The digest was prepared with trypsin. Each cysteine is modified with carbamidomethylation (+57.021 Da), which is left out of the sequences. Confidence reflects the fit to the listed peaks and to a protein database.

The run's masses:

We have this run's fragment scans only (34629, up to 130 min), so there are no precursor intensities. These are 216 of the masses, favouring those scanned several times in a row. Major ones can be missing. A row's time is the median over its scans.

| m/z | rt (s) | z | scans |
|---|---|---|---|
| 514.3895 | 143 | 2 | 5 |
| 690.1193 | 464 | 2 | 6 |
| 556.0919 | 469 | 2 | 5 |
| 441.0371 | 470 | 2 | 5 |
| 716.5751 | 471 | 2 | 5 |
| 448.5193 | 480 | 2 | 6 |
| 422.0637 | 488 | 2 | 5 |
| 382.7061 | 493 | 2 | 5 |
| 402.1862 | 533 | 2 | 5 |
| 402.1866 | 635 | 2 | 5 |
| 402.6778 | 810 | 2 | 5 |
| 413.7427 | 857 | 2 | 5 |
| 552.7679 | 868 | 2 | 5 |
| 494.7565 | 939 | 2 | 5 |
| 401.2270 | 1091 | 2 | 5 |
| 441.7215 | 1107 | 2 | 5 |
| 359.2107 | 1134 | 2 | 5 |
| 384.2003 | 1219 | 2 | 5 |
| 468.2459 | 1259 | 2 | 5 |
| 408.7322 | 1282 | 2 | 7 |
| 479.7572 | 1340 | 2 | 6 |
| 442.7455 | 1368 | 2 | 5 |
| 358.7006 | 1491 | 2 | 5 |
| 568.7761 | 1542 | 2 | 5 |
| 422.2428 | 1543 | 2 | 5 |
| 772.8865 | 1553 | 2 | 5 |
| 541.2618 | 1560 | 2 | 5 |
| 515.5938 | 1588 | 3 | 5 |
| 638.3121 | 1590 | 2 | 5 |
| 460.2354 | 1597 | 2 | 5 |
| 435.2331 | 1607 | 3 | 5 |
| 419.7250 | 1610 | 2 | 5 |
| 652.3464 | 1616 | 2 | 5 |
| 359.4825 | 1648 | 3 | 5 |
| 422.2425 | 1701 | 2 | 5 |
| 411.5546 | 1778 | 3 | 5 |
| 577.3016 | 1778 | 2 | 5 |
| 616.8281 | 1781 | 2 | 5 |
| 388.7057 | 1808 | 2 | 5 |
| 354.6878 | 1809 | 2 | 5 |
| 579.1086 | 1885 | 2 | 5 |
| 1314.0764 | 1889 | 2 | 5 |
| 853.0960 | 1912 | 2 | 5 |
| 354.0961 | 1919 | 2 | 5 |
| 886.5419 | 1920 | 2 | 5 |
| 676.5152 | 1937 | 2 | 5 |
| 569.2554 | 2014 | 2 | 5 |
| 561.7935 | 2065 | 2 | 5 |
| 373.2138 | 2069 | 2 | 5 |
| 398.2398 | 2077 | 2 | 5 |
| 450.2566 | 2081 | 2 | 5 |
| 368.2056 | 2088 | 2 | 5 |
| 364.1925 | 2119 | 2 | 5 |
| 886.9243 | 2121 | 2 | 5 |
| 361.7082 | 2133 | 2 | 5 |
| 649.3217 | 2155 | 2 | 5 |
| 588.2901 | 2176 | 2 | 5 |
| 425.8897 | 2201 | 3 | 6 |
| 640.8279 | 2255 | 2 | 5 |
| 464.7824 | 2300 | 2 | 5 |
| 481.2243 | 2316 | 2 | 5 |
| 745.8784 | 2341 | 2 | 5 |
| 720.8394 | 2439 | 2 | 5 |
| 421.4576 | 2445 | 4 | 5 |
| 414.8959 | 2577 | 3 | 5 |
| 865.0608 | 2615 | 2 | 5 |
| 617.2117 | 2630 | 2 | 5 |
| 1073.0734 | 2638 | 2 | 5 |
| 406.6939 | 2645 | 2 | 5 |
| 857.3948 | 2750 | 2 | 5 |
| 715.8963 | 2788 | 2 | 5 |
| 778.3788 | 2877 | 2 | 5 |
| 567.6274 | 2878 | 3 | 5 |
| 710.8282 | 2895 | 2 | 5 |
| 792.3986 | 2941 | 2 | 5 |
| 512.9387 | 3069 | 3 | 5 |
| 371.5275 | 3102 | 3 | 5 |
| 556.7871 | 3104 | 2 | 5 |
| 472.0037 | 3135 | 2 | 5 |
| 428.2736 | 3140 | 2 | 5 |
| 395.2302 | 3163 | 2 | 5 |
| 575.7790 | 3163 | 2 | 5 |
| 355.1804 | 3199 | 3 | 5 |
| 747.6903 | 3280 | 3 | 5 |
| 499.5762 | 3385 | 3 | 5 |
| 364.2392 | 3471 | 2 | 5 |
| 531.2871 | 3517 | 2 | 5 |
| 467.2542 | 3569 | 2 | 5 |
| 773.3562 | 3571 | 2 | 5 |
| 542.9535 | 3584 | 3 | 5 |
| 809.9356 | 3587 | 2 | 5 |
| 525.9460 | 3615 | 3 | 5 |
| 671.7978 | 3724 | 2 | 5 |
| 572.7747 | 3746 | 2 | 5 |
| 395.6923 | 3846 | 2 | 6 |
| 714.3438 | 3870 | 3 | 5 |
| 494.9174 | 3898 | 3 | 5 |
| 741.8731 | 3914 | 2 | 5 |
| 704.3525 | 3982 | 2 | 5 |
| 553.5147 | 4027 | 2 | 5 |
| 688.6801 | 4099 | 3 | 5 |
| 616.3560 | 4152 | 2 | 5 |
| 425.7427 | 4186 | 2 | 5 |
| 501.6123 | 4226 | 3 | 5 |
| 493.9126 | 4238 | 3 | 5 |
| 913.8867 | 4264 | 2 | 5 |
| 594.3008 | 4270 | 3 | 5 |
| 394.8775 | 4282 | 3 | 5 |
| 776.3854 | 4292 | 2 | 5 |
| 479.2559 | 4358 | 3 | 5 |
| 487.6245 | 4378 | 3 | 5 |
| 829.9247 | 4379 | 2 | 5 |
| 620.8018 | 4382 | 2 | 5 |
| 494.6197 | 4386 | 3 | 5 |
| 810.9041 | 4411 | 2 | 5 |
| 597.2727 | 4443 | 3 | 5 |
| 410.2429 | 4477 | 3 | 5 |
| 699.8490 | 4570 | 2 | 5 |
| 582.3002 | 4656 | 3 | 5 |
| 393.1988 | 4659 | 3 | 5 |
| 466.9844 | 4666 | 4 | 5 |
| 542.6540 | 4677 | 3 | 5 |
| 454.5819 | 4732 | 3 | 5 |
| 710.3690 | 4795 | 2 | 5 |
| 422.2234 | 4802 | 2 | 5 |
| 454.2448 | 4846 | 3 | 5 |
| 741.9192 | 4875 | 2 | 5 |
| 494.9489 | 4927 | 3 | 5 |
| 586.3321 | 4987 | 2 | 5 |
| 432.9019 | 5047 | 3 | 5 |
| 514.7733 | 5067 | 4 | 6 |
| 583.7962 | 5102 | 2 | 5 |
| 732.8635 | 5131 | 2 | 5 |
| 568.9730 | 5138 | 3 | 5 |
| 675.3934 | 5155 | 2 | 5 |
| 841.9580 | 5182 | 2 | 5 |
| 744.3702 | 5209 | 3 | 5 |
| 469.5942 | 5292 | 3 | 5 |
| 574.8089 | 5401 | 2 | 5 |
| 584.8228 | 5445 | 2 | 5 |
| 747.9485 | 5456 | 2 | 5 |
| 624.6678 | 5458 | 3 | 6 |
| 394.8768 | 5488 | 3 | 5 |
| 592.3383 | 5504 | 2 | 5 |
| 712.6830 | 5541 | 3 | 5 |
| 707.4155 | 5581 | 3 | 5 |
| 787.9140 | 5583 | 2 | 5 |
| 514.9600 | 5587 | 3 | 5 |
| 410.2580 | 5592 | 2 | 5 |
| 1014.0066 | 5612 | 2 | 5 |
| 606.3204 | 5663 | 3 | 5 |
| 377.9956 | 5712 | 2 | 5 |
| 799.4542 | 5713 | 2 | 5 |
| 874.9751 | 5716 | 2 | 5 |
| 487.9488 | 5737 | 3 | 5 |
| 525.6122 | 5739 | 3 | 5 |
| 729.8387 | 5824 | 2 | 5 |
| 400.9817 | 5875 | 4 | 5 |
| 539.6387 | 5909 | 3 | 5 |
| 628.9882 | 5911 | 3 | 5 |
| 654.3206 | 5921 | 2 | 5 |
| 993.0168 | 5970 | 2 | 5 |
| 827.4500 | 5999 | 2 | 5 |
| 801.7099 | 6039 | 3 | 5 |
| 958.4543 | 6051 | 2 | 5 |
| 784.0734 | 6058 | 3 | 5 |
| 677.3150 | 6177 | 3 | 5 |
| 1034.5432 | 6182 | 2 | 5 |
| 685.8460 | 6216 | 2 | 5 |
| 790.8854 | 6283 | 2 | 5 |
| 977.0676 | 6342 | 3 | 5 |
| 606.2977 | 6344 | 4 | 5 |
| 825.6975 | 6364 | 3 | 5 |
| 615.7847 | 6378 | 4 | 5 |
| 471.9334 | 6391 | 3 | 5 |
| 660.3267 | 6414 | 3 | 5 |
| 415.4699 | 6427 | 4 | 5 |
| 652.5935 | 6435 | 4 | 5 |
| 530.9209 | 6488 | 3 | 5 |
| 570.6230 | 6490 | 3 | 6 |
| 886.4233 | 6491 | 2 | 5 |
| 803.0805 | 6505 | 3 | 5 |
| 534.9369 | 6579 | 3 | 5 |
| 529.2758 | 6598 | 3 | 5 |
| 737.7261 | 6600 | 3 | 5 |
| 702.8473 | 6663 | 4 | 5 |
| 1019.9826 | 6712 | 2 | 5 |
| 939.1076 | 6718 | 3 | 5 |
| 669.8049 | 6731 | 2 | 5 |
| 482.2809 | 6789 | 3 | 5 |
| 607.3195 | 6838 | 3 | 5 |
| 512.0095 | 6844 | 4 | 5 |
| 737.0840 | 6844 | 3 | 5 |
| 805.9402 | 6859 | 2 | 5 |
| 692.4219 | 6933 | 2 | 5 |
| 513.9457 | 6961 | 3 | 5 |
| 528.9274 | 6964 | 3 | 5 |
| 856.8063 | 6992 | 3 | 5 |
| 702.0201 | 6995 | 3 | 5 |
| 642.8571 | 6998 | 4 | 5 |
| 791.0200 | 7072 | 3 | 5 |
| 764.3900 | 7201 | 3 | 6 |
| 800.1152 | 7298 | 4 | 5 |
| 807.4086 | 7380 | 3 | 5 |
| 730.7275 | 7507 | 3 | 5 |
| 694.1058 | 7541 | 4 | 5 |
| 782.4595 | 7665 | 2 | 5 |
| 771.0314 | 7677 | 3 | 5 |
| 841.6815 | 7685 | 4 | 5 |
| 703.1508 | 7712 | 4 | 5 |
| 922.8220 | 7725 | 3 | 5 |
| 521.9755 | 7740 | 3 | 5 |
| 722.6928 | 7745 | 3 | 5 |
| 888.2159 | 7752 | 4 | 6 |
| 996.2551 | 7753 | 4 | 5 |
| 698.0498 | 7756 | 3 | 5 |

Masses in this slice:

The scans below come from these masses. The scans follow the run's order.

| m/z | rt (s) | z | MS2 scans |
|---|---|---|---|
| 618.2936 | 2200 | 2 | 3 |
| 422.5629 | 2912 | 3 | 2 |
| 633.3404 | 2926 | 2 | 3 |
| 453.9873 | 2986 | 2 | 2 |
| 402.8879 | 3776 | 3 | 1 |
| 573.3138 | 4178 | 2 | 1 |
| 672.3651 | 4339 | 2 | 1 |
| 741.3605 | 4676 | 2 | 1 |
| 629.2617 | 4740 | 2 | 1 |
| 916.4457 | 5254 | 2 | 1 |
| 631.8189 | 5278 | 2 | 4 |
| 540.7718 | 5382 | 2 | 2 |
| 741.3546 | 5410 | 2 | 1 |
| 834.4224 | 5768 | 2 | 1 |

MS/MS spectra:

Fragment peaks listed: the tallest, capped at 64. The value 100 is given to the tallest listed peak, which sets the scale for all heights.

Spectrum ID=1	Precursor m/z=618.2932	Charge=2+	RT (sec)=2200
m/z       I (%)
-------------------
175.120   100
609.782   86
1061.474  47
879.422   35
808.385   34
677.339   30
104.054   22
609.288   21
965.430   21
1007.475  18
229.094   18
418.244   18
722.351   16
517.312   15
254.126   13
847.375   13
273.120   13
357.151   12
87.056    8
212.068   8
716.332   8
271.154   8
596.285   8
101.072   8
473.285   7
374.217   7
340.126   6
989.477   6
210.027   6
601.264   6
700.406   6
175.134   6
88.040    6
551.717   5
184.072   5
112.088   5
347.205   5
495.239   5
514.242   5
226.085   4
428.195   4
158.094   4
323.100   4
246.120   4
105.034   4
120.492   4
Assignment: NRNETTMVDR
Assignment confidence: 99%
Assignments: a1 at 87.06, imm. D at 88.04, imm. M at 104.05, imm. R-NH3 at 112.09, y1-NH3 at 158.09, y1 at 175.12, b2-NH3 at 254.13, b2 at 271.15, y2-NH3 at 273.12, b4 at 514.24, precursor-H2O²⁺ at 609.29, precursor-NH3²⁺ at 609.78, b6 at 716.33, y6 at 722.35, b7 at 847.38, y8 at 965.43, b9 at 1061.47

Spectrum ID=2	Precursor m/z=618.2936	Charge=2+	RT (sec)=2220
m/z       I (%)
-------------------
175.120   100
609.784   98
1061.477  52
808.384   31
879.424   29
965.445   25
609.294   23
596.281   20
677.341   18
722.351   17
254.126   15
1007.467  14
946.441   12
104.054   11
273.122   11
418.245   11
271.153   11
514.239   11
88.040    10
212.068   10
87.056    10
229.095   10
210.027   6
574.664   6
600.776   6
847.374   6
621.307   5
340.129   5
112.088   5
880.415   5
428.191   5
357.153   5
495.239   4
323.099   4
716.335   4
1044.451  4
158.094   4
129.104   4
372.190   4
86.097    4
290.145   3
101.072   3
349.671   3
Same precursor as scan 1 and at about the same time. Shared peaks include scan 1's b2, b4, b6, b7, b9, y1, y6 and y8.
Assignment: NRNETTMVDR
Assignment confidence: 99%
Assignments: a1 at 87.06, imm. D at 88.04, imm. M at 104.05, imm. R-NH3 at 112.09, y1-NH3 at 158.09, y1 at 175.12, b2-NH3 at 254.13, b2 at 271.15, y2-NH3 at 273.12, y2 at 290.15, b6-H2O²⁺ at 349.67, y3-NH3 at 372.19, b4 at 514.24, precursor-H2O²⁺ at 609.29, precursor-NH3²⁺ at 609.78, y5 at 621.31, b6 at 716.34, y6 at 722.35, b7 at 847.37, b8 at 946.44, y8 at 965.45, b9-NH3 at 1044.45, b9 at 1061.48

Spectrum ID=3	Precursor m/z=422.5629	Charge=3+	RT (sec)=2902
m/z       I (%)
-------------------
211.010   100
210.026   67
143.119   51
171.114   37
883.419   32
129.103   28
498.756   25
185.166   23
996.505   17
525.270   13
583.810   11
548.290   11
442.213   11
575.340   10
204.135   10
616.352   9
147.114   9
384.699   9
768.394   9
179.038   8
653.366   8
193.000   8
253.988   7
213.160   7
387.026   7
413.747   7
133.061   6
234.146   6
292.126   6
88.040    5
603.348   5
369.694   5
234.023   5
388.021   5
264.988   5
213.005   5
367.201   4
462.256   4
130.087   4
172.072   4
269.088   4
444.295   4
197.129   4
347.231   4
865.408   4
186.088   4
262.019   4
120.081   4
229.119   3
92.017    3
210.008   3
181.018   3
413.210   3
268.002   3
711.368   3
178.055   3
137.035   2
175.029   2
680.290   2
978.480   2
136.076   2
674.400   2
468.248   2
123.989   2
Assignment: VAVIDDKGTYGK
Assignment confidence: 99%
Assignments: imm. D at 88.04, y1-H2O at 129.10, y1-NH3 at 130.09, imm. Y at 136.08, a2 at 143.12, y1 at 147.11, b2 at 171.11, VI-CO internal at 185.17, y2 at 204.14, VI internal at 213.16, ID internal at 229.12, y3 at 367.20, y7²⁺ at 384.70, y8²⁺ at 442.21, y4 at 468.25, y9²⁺ at 498.76, y5 at 525.27, y10²⁺ at 548.29, y11²⁺ at 583.81, y6 at 653.37, y7 at 768.39, y8-H2O at 865.41, y8 at 883.42, y9 at 996.51

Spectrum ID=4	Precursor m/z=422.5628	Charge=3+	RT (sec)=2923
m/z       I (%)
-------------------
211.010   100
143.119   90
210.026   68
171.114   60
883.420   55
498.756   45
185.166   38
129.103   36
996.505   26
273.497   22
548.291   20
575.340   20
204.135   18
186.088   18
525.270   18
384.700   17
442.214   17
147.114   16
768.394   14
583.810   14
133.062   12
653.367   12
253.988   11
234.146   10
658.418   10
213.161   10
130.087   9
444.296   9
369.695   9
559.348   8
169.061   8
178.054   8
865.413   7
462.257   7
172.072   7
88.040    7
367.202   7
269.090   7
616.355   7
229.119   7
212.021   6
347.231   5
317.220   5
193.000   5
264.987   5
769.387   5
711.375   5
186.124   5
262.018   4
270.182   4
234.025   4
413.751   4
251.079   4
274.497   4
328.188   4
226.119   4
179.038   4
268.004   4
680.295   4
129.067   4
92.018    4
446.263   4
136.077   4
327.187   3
Same precursor as scan 3 and at about the same time. The peaks in common include that scan's y7, y7²⁺, y8, y8²⁺, y9, y9²⁺, y10²⁺ and y11²⁺.
Assignment: VAVIDDKGTYGK
Assignment confidence: 99%
Assignments: imm. D at 88.04, y1-H2O at 129.10, y1-NH3 at 130.09, imm. Y at 136.08, a2 at 143.12, y1 at 147.11, b2 at 171.11, VI-CO internal at 185.17, y2-H2O at 186.12, y2 at 204.14, VI internal at 213.16, ID internal at 229.12, b3 at 270.18, y6²⁺ at 327.19, VID internal at 328.19, y3 at 367.20, y7²⁺ at 384.70, y8²⁺ at 442.21, y9²⁺ at 498.76, y5 at 525.27, y10²⁺ at 548.29, y11²⁺ at 583.81, y6 at 653.37, y7 at 768.39, y8-H2O at 865.41, y8 at 883.42, y9 at 996.51

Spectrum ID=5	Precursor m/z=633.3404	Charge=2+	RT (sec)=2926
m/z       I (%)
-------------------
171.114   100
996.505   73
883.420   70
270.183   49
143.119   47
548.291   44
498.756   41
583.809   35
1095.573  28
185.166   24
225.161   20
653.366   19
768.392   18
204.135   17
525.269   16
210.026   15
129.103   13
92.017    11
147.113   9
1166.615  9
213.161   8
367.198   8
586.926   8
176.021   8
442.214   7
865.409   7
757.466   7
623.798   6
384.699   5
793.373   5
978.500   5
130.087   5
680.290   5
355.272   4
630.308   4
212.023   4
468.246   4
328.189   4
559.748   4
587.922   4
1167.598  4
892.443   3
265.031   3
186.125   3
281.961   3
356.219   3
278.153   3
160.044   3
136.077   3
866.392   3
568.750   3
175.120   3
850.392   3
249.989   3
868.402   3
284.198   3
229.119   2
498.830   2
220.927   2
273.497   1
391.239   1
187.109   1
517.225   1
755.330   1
The same neutral mass as scan 4, at another charge and at about the same time. Recurring here: that scan's y7, y7²⁺, y8, y8²⁺, y9, y9²⁺, y10²⁺ and y11²⁺.
Assignment: VAVIDDKGTYGK
Assignment confidence: 99%
Assignments: y1-H2O at 129.10, y1-NH3 at 130.09, imm. Y at 136.08, a2 at 143.12, y1 at 147.11, b2 at 171.11, VI-CO internal at 185.17, y2-H2O at 186.13, y2-NH3 at 187.11, y2 at 204.14, VI internal at 213.16, ID internal at 229.12, b3 at 270.18, AVI internal at 284.20, VID internal at 328.19, y3 at 367.20, y7²⁺ at 384.70, y8²⁺ at 442.21, y4 at 468.25, y9²⁺ at 498.76, y5 at 525.27, y10²⁺ at 548.29, y11²⁺ at 583.81, y6 at 653.37, y7 at 768.39, y8-H2O at 865.41, y8-NH3 at 866.39, y8 at 883.42, y9-H2O at 978.50, y9 at 996.51, y10 at 1095.57, y11 at 1166.62

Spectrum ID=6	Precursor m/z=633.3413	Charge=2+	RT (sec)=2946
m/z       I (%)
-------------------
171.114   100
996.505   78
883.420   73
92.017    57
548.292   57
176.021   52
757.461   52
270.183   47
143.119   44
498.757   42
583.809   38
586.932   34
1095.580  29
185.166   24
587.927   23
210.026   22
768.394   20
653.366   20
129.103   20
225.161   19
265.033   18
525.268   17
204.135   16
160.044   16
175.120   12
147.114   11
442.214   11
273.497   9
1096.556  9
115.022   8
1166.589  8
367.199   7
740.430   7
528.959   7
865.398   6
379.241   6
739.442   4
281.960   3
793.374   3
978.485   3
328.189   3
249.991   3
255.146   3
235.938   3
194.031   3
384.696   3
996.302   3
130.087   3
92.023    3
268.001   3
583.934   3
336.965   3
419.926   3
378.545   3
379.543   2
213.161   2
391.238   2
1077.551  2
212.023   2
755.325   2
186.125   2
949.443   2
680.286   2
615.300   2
The same neutral mass as scan 3, at another charge. Shared peaks include that scan's y7, y7²⁺, y8, y8²⁺, y9, y9²⁺, y10²⁺ and y11²⁺.
Assignment: VAVIDDKGTYGK
Assignment confidence: 99%
Assignments: y1-H2O at 129.10, y1-NH3 at 130.09, a2 at 143.12, y1 at 147.11, b2 at 171.11, VI-CO internal at 185.17, y2-H2O at 186.13, y2 at 204.14, VI internal at 213.16, b3 at 270.18, VID internal at 328.19, y3 at 367.20, y7²⁺ at 384.70, y8²⁺ at 442.21, y9²⁺ at 498.76, y5 at 525.27, y10²⁺ at 548.29, y11²⁺ at 583.81, y6 at 653.37, y7 at 768.39, y8 at 883.42, y9-H2O at 978.49, y9 at 996.51, y10 at 1095.58

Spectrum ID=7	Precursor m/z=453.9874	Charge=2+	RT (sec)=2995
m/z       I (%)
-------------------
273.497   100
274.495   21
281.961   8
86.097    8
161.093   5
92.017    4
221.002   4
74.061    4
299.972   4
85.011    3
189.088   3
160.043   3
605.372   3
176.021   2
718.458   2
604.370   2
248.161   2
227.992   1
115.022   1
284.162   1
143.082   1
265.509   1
Assignment: not identified

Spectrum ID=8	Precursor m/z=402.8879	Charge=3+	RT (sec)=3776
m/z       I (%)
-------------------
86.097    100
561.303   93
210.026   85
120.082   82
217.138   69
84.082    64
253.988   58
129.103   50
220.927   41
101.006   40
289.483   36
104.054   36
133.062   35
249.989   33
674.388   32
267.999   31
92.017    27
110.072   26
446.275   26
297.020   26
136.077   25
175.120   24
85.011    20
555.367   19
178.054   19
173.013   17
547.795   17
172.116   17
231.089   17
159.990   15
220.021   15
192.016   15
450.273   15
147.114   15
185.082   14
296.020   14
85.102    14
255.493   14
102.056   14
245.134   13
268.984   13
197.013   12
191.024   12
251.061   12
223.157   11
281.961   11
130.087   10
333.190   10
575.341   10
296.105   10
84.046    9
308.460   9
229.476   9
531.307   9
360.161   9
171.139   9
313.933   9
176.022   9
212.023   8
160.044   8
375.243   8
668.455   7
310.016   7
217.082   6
Assignment: unassigned
Part of the spectrum fits: MLDLTGR (2+, m/z 403.22): y1 at 175.12, b2 at 245.13, y3 at 333.19, b3 at 360.16, y4 at 446.28, y5 at 561.30, y6 at 674.39

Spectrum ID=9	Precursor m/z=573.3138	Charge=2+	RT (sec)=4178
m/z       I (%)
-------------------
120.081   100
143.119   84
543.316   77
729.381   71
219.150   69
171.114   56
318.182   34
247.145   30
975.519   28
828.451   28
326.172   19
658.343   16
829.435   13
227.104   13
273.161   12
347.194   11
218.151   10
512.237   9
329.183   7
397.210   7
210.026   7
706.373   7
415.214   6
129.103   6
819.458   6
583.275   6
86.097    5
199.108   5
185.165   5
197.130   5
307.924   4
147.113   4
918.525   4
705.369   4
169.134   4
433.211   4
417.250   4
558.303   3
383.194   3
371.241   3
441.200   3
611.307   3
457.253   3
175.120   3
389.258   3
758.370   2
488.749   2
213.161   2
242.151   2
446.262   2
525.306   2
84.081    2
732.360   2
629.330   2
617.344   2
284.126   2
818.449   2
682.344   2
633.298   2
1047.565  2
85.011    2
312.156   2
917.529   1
Assignment: AVFVADPVEAK
Assignment confidence: 99%
Assignments: imm. K-NH3 at 84.08, imm. F at 120.08, y1-H2O at 129.10, a2 at 143.12, y1 at 147.11, PV-CO internal at 169.13, b2 at 171.11, PV internal at 197.13, y2 at 218.15, VF-CO internal at 219.15, VF internal at 247.15, ADP internal at 284.13, DPV internal at 312.16, b3 at 318.18, y3-H2O at 329.18, y3 at 347.19, VADP internal at 383.19, a4 at 389.26, PVEA internal at 397.21, b4 at 417.25, FVAD internal at 433.21, DPVE internal at 441.20, y4 at 446.26, y5-H2O at 525.31, y5 at 543.32, y6 at 658.34, y7 at 729.38, y8 at 828.45, y9 at 975.52
Likely interfering peptide: PEVIFTGPAGR (2+, m/z 572.31): y1 at 175.12, b2 at 227.10, b3 at 326.17, y5 at 457.25, y6 at 558.30, y7 at 705.37, y9 at 917.53

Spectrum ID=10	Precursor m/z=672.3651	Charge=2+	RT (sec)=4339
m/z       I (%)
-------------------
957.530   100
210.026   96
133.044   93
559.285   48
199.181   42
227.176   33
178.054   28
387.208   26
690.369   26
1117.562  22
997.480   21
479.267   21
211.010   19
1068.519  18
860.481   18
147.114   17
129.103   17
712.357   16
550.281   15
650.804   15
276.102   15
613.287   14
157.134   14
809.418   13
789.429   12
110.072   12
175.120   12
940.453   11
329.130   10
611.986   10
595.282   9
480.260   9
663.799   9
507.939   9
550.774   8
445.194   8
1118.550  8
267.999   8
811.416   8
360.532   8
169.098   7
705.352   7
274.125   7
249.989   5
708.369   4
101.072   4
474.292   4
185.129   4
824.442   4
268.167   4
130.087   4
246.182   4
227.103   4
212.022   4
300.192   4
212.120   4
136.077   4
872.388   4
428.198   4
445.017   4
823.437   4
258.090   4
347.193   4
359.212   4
Assignment: ILCPAVSEEVVK
Assignment confidence: 99%
Assignments: y1-H2O at 129.10, y1-NH3 at 130.09, imm. C(cam) at 133.04, y1 at 147.11, PA internal at 169.10, a2 at 199.18, b2 at 227.18, y2 at 246.18, CP internal at 258.09, PAV internal at 268.17, LC internal at 274.13, CPA internal at 329.13, a3 at 359.21, b3 at 387.21, CPAV internal at 428.20, VSEE internal at 445.19, y4 at 474.29, y9²⁺ at 479.27, y10-H2O²⁺ at 550.28, y10-NH3²⁺ at 550.77, y10²⁺ at 559.29, PAVSEE internal at 613.29, y6 at 690.37, y8 at 860.48, y9 at 957.53, y10 at 1117.56

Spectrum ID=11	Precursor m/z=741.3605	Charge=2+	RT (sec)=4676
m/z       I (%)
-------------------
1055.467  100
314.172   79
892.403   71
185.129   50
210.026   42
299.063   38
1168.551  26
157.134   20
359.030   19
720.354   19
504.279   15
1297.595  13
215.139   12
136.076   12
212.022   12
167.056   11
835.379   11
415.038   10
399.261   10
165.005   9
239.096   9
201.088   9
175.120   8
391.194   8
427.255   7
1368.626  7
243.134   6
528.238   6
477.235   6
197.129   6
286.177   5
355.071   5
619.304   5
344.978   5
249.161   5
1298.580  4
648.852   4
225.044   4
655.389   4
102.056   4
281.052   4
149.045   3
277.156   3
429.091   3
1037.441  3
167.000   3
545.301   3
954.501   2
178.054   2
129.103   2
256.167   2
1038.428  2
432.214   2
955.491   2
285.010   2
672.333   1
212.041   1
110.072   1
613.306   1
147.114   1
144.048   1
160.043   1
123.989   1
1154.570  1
Assignment: IAEIYGDTDISER
Assignment confidence: 99%
Assignments: imm. E at 102.06, imm. Y at 136.08, a2 at 157.13, y1 at 175.12, b2 at 185.13, AE internal at 201.09, EI-CO internal at 215.14, EI internal at 243.13, IY-CO internal at 249.16, IY internal at 277.16, a3 at 286.18, b3 at 314.17, y3 at 391.19, a4 at 399.26, b4 at 427.26, AEIY internal at 477.24, y4 at 504.28, y9²⁺ at 528.24, y5 at 619.30, y6 at 720.35, y7 at 835.38, y8 at 892.40, y9 at 1055.47, y10 at 1168.55, y11 at 1297.60, y12 at 1368.63

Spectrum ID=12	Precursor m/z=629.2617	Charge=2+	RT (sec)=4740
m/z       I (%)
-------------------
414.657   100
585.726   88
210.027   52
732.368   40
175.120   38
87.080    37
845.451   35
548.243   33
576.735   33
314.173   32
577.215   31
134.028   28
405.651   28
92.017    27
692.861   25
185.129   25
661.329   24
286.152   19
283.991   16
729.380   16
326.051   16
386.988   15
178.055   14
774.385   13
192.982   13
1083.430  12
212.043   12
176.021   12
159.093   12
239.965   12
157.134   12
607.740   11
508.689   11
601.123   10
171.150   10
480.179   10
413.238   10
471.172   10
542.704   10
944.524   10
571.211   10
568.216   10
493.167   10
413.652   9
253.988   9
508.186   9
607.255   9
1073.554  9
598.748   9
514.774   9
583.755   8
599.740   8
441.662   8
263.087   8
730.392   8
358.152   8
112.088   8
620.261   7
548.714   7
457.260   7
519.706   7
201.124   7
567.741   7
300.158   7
Assignment: no reliable match

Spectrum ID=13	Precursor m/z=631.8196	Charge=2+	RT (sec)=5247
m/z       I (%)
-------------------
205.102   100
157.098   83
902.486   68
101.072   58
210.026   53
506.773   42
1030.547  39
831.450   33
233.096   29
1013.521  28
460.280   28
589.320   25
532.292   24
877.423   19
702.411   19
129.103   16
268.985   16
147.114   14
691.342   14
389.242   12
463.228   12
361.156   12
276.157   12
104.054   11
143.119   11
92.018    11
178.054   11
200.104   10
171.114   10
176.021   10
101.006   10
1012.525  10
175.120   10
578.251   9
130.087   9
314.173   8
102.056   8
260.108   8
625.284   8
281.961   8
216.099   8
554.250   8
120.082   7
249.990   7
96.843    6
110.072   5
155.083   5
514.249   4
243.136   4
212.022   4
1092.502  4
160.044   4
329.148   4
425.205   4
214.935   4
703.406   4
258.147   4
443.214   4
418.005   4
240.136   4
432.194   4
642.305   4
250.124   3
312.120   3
Assignment: TMQAELEALEK
Assignment confidence: 99%
Assignments: imm. Q at 101.07, imm. E at 102.06, imm. M at 104.05, y1-H2O at 129.10, y1-NH3 at 130.09, y1 at 147.11, QA internal at 200.10, a2 at 205.10, b2 at 233.10, EL internal at 243.14, y2-H2O at 258.15, MQ internal at 260.11, y2 at 276.16, AEL internal at 314.17, QAE internal at 329.15, b3 at 361.16, y3 at 389.24, b4 at 432.19, AELE internal at 443.21, y4 at 460.28, y9-H2O²⁺ at 506.77, y5 at 589.32, y6 at 702.41, y7 at 831.45, y8 at 902.49, y9-NH3 at 1013.52, y9 at 1030.55

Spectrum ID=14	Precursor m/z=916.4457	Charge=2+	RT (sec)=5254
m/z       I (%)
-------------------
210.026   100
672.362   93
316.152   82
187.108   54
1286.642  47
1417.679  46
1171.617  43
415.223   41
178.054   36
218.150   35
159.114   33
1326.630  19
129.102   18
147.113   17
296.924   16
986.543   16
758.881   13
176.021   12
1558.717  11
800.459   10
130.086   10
Assignment: SVEVMDGGAWKPIDEAK
Assignment confidence: 99%
Assignments: y1-H2O at 129.10, y1-NH3 at 130.09, y1 at 147.11, a2 at 159.11, b2 at 187.11, y2 at 218.15, b3 at 316.15, b4 at 415.22, y6 at 672.36, y14²⁺ at 758.88, y7 at 800.46, y8 at 986.54, y11 at 1171.62, y12 at 1286.64, y13 at 1417.68

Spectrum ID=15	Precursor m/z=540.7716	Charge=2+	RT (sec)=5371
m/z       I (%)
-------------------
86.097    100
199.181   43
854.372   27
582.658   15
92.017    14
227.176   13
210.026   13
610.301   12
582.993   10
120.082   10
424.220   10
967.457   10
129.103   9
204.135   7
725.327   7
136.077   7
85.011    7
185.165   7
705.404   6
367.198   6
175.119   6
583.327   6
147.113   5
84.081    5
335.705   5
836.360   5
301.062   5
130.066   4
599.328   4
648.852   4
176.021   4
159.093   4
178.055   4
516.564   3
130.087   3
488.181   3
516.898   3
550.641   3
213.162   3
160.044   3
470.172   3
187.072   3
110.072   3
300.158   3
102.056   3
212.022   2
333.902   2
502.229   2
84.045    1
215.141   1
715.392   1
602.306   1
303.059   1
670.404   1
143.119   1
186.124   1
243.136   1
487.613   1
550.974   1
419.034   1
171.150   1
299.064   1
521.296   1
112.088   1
Assignment: LLEDWGYGK
Assignment confidence: 99%
Assignments: imm. E-H2O at 84.05, imm. K-NH3 at 84.08, imm. L/I at 86.10, imm. E at 102.06, y1-H2O at 129.10, y1-NH3 at 130.09, imm. Y at 136.08, y1 at 147.11, imm. W at 159.09, y2-H2O at 186.12, a2 at 199.18, y2 at 204.14, LE-CO internal at 215.14, b2 at 227.18, LE internal at 243.14, y3 at 367.20, y4 at 424.22, EDWG internal at 488.18, y5 at 610.30, y6 at 725.33, y7-H2O at 836.36, y7 at 854.37, y8 at 967.46

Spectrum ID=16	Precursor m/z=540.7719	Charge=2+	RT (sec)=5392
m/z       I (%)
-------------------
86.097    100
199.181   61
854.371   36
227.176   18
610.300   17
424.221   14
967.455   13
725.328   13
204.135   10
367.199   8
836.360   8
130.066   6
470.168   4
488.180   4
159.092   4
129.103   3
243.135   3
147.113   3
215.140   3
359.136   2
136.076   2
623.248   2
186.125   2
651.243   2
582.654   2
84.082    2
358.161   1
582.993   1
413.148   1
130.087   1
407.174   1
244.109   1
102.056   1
Same precursor as scan 15 and at about the same time. Shared peaks include that scan's y1, y2, y3, y4, y5, y6, y7 and y8.
Assignment: LLEDWGYGK
Assignment confidence: 99%
Assignments: imm. K-NH3 at 84.08, imm. L/I at 86.10, imm. E at 102.06, y1-H2O at 129.10, y1-NH3 at 130.09, imm. Y at 136.08, y1 at 147.11, imm. W at 159.09, y2-H2O at 186.13, a2 at 199.18, y2 at 204.14, LE-CO internal at 215.14, b2 at 227.18, LE internal at 243.14, WG internal at 244.11, LED internal at 358.16, DWG internal at 359.14, y3 at 367.20, WGY internal at 407.17, y4 at 424.22, EDWG internal at 488.18, y5 at 610.30, y6 at 725.33, y7-H2O at 836.36, y7 at 854.37, y8 at 967.46

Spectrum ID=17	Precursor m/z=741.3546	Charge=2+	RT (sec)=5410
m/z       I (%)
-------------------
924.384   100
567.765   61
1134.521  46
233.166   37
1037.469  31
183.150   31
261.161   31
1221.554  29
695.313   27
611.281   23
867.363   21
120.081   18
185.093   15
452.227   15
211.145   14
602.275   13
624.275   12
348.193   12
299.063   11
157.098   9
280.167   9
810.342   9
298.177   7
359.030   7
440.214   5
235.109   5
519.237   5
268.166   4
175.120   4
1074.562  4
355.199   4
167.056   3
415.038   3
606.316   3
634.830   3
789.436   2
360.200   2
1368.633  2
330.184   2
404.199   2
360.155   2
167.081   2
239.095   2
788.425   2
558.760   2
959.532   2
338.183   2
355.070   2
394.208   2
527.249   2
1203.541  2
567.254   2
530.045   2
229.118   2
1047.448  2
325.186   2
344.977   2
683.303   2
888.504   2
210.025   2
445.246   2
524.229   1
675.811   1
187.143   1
Assignment: LFSPLGGDAGDNYR
Assignment confidence: 99%
Assignments: imm. F at 120.08, SP-CO internal at 157.10, SP-H2O internal at 167.08, y1 at 175.12, PL-CO internal at 183.15, SP internal at 185.09, PL internal at 211.15, a2 at 233.17, FS internal at 235.11, b2 at 261.16, PLG internal at 268.17, SPL-H2O internal at 280.17, SPL internal at 298.18, PLGG internal at 325.19, b3-H2O at 330.18, y2 at 338.18, b3 at 348.19, SPLG internal at 355.20, PLGGD internal at 440.21, b4 at 445.25, y3 at 452.23, y10²⁺ at 519.24, y11-H2O²⁺ at 558.76, y4 at 567.25, y11²⁺ at 567.77, y12-H2O²⁺ at 602.28, y12²⁺ at 611.28, y5 at 624.28, y13-H2O²⁺ at 675.81, y6 at 695.31, y7 at 810.34, y8 at 867.36, y9 at 924.38, y10 at 1037.47, y11 at 1134.52, y12-H2O at 1203.54, y12 at 1221.55, y13 at 1368.63

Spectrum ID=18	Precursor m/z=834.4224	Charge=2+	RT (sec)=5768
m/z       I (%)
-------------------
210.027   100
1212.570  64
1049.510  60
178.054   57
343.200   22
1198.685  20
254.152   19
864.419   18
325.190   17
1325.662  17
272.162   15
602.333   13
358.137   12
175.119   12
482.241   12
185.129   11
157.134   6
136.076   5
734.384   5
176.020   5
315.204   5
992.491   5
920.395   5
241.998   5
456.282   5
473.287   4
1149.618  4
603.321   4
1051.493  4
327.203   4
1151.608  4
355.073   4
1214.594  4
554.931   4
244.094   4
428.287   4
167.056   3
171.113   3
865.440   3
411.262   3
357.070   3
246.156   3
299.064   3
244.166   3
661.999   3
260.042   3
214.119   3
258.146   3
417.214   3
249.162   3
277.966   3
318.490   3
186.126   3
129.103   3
Assignment: LASALYGQFDENLAR
Assignment confidence: 99%
Assignments: imm. Y at 136.08, a2 at 157.13, y1 at 175.12, b2 at 185.13, EN internal at 244.09, a3 at 244.17, y2 at 246.16, b3-H2O at 254.15, b3 at 272.16, a4 at 315.20, b4-H2O at 325.19, b4 at 343.20, a5 at 428.29, b5 at 456.28, y4 at 473.29, y5 at 602.33, y7 at 864.42, y8 at 992.49, y9 at 1049.51, y10 at 1212.57, y11 at 1325.66

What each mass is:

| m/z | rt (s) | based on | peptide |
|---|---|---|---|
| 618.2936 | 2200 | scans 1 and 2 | NRNETTMVDR |
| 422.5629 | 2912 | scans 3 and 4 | VAVIDDKGTYGK |
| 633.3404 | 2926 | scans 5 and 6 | VAVIDDKGTYGK |
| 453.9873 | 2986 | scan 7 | unassigned |
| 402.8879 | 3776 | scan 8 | unassigned |
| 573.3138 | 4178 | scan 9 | AVFVADPVEAK |
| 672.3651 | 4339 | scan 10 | ILCPAVSEEVVK |
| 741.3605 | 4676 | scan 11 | IAEIYGDTDISER |
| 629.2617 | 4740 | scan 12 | unassigned |
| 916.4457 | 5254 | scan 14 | SVEVMDGGAWKPIDEAK |
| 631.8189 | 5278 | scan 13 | TMQAELEALEK |
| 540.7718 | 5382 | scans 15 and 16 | LLEDWGYGK |
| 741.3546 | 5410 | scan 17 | LFSPLGGDAGDNYR |
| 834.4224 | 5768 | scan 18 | LASALYGQFDENLAR |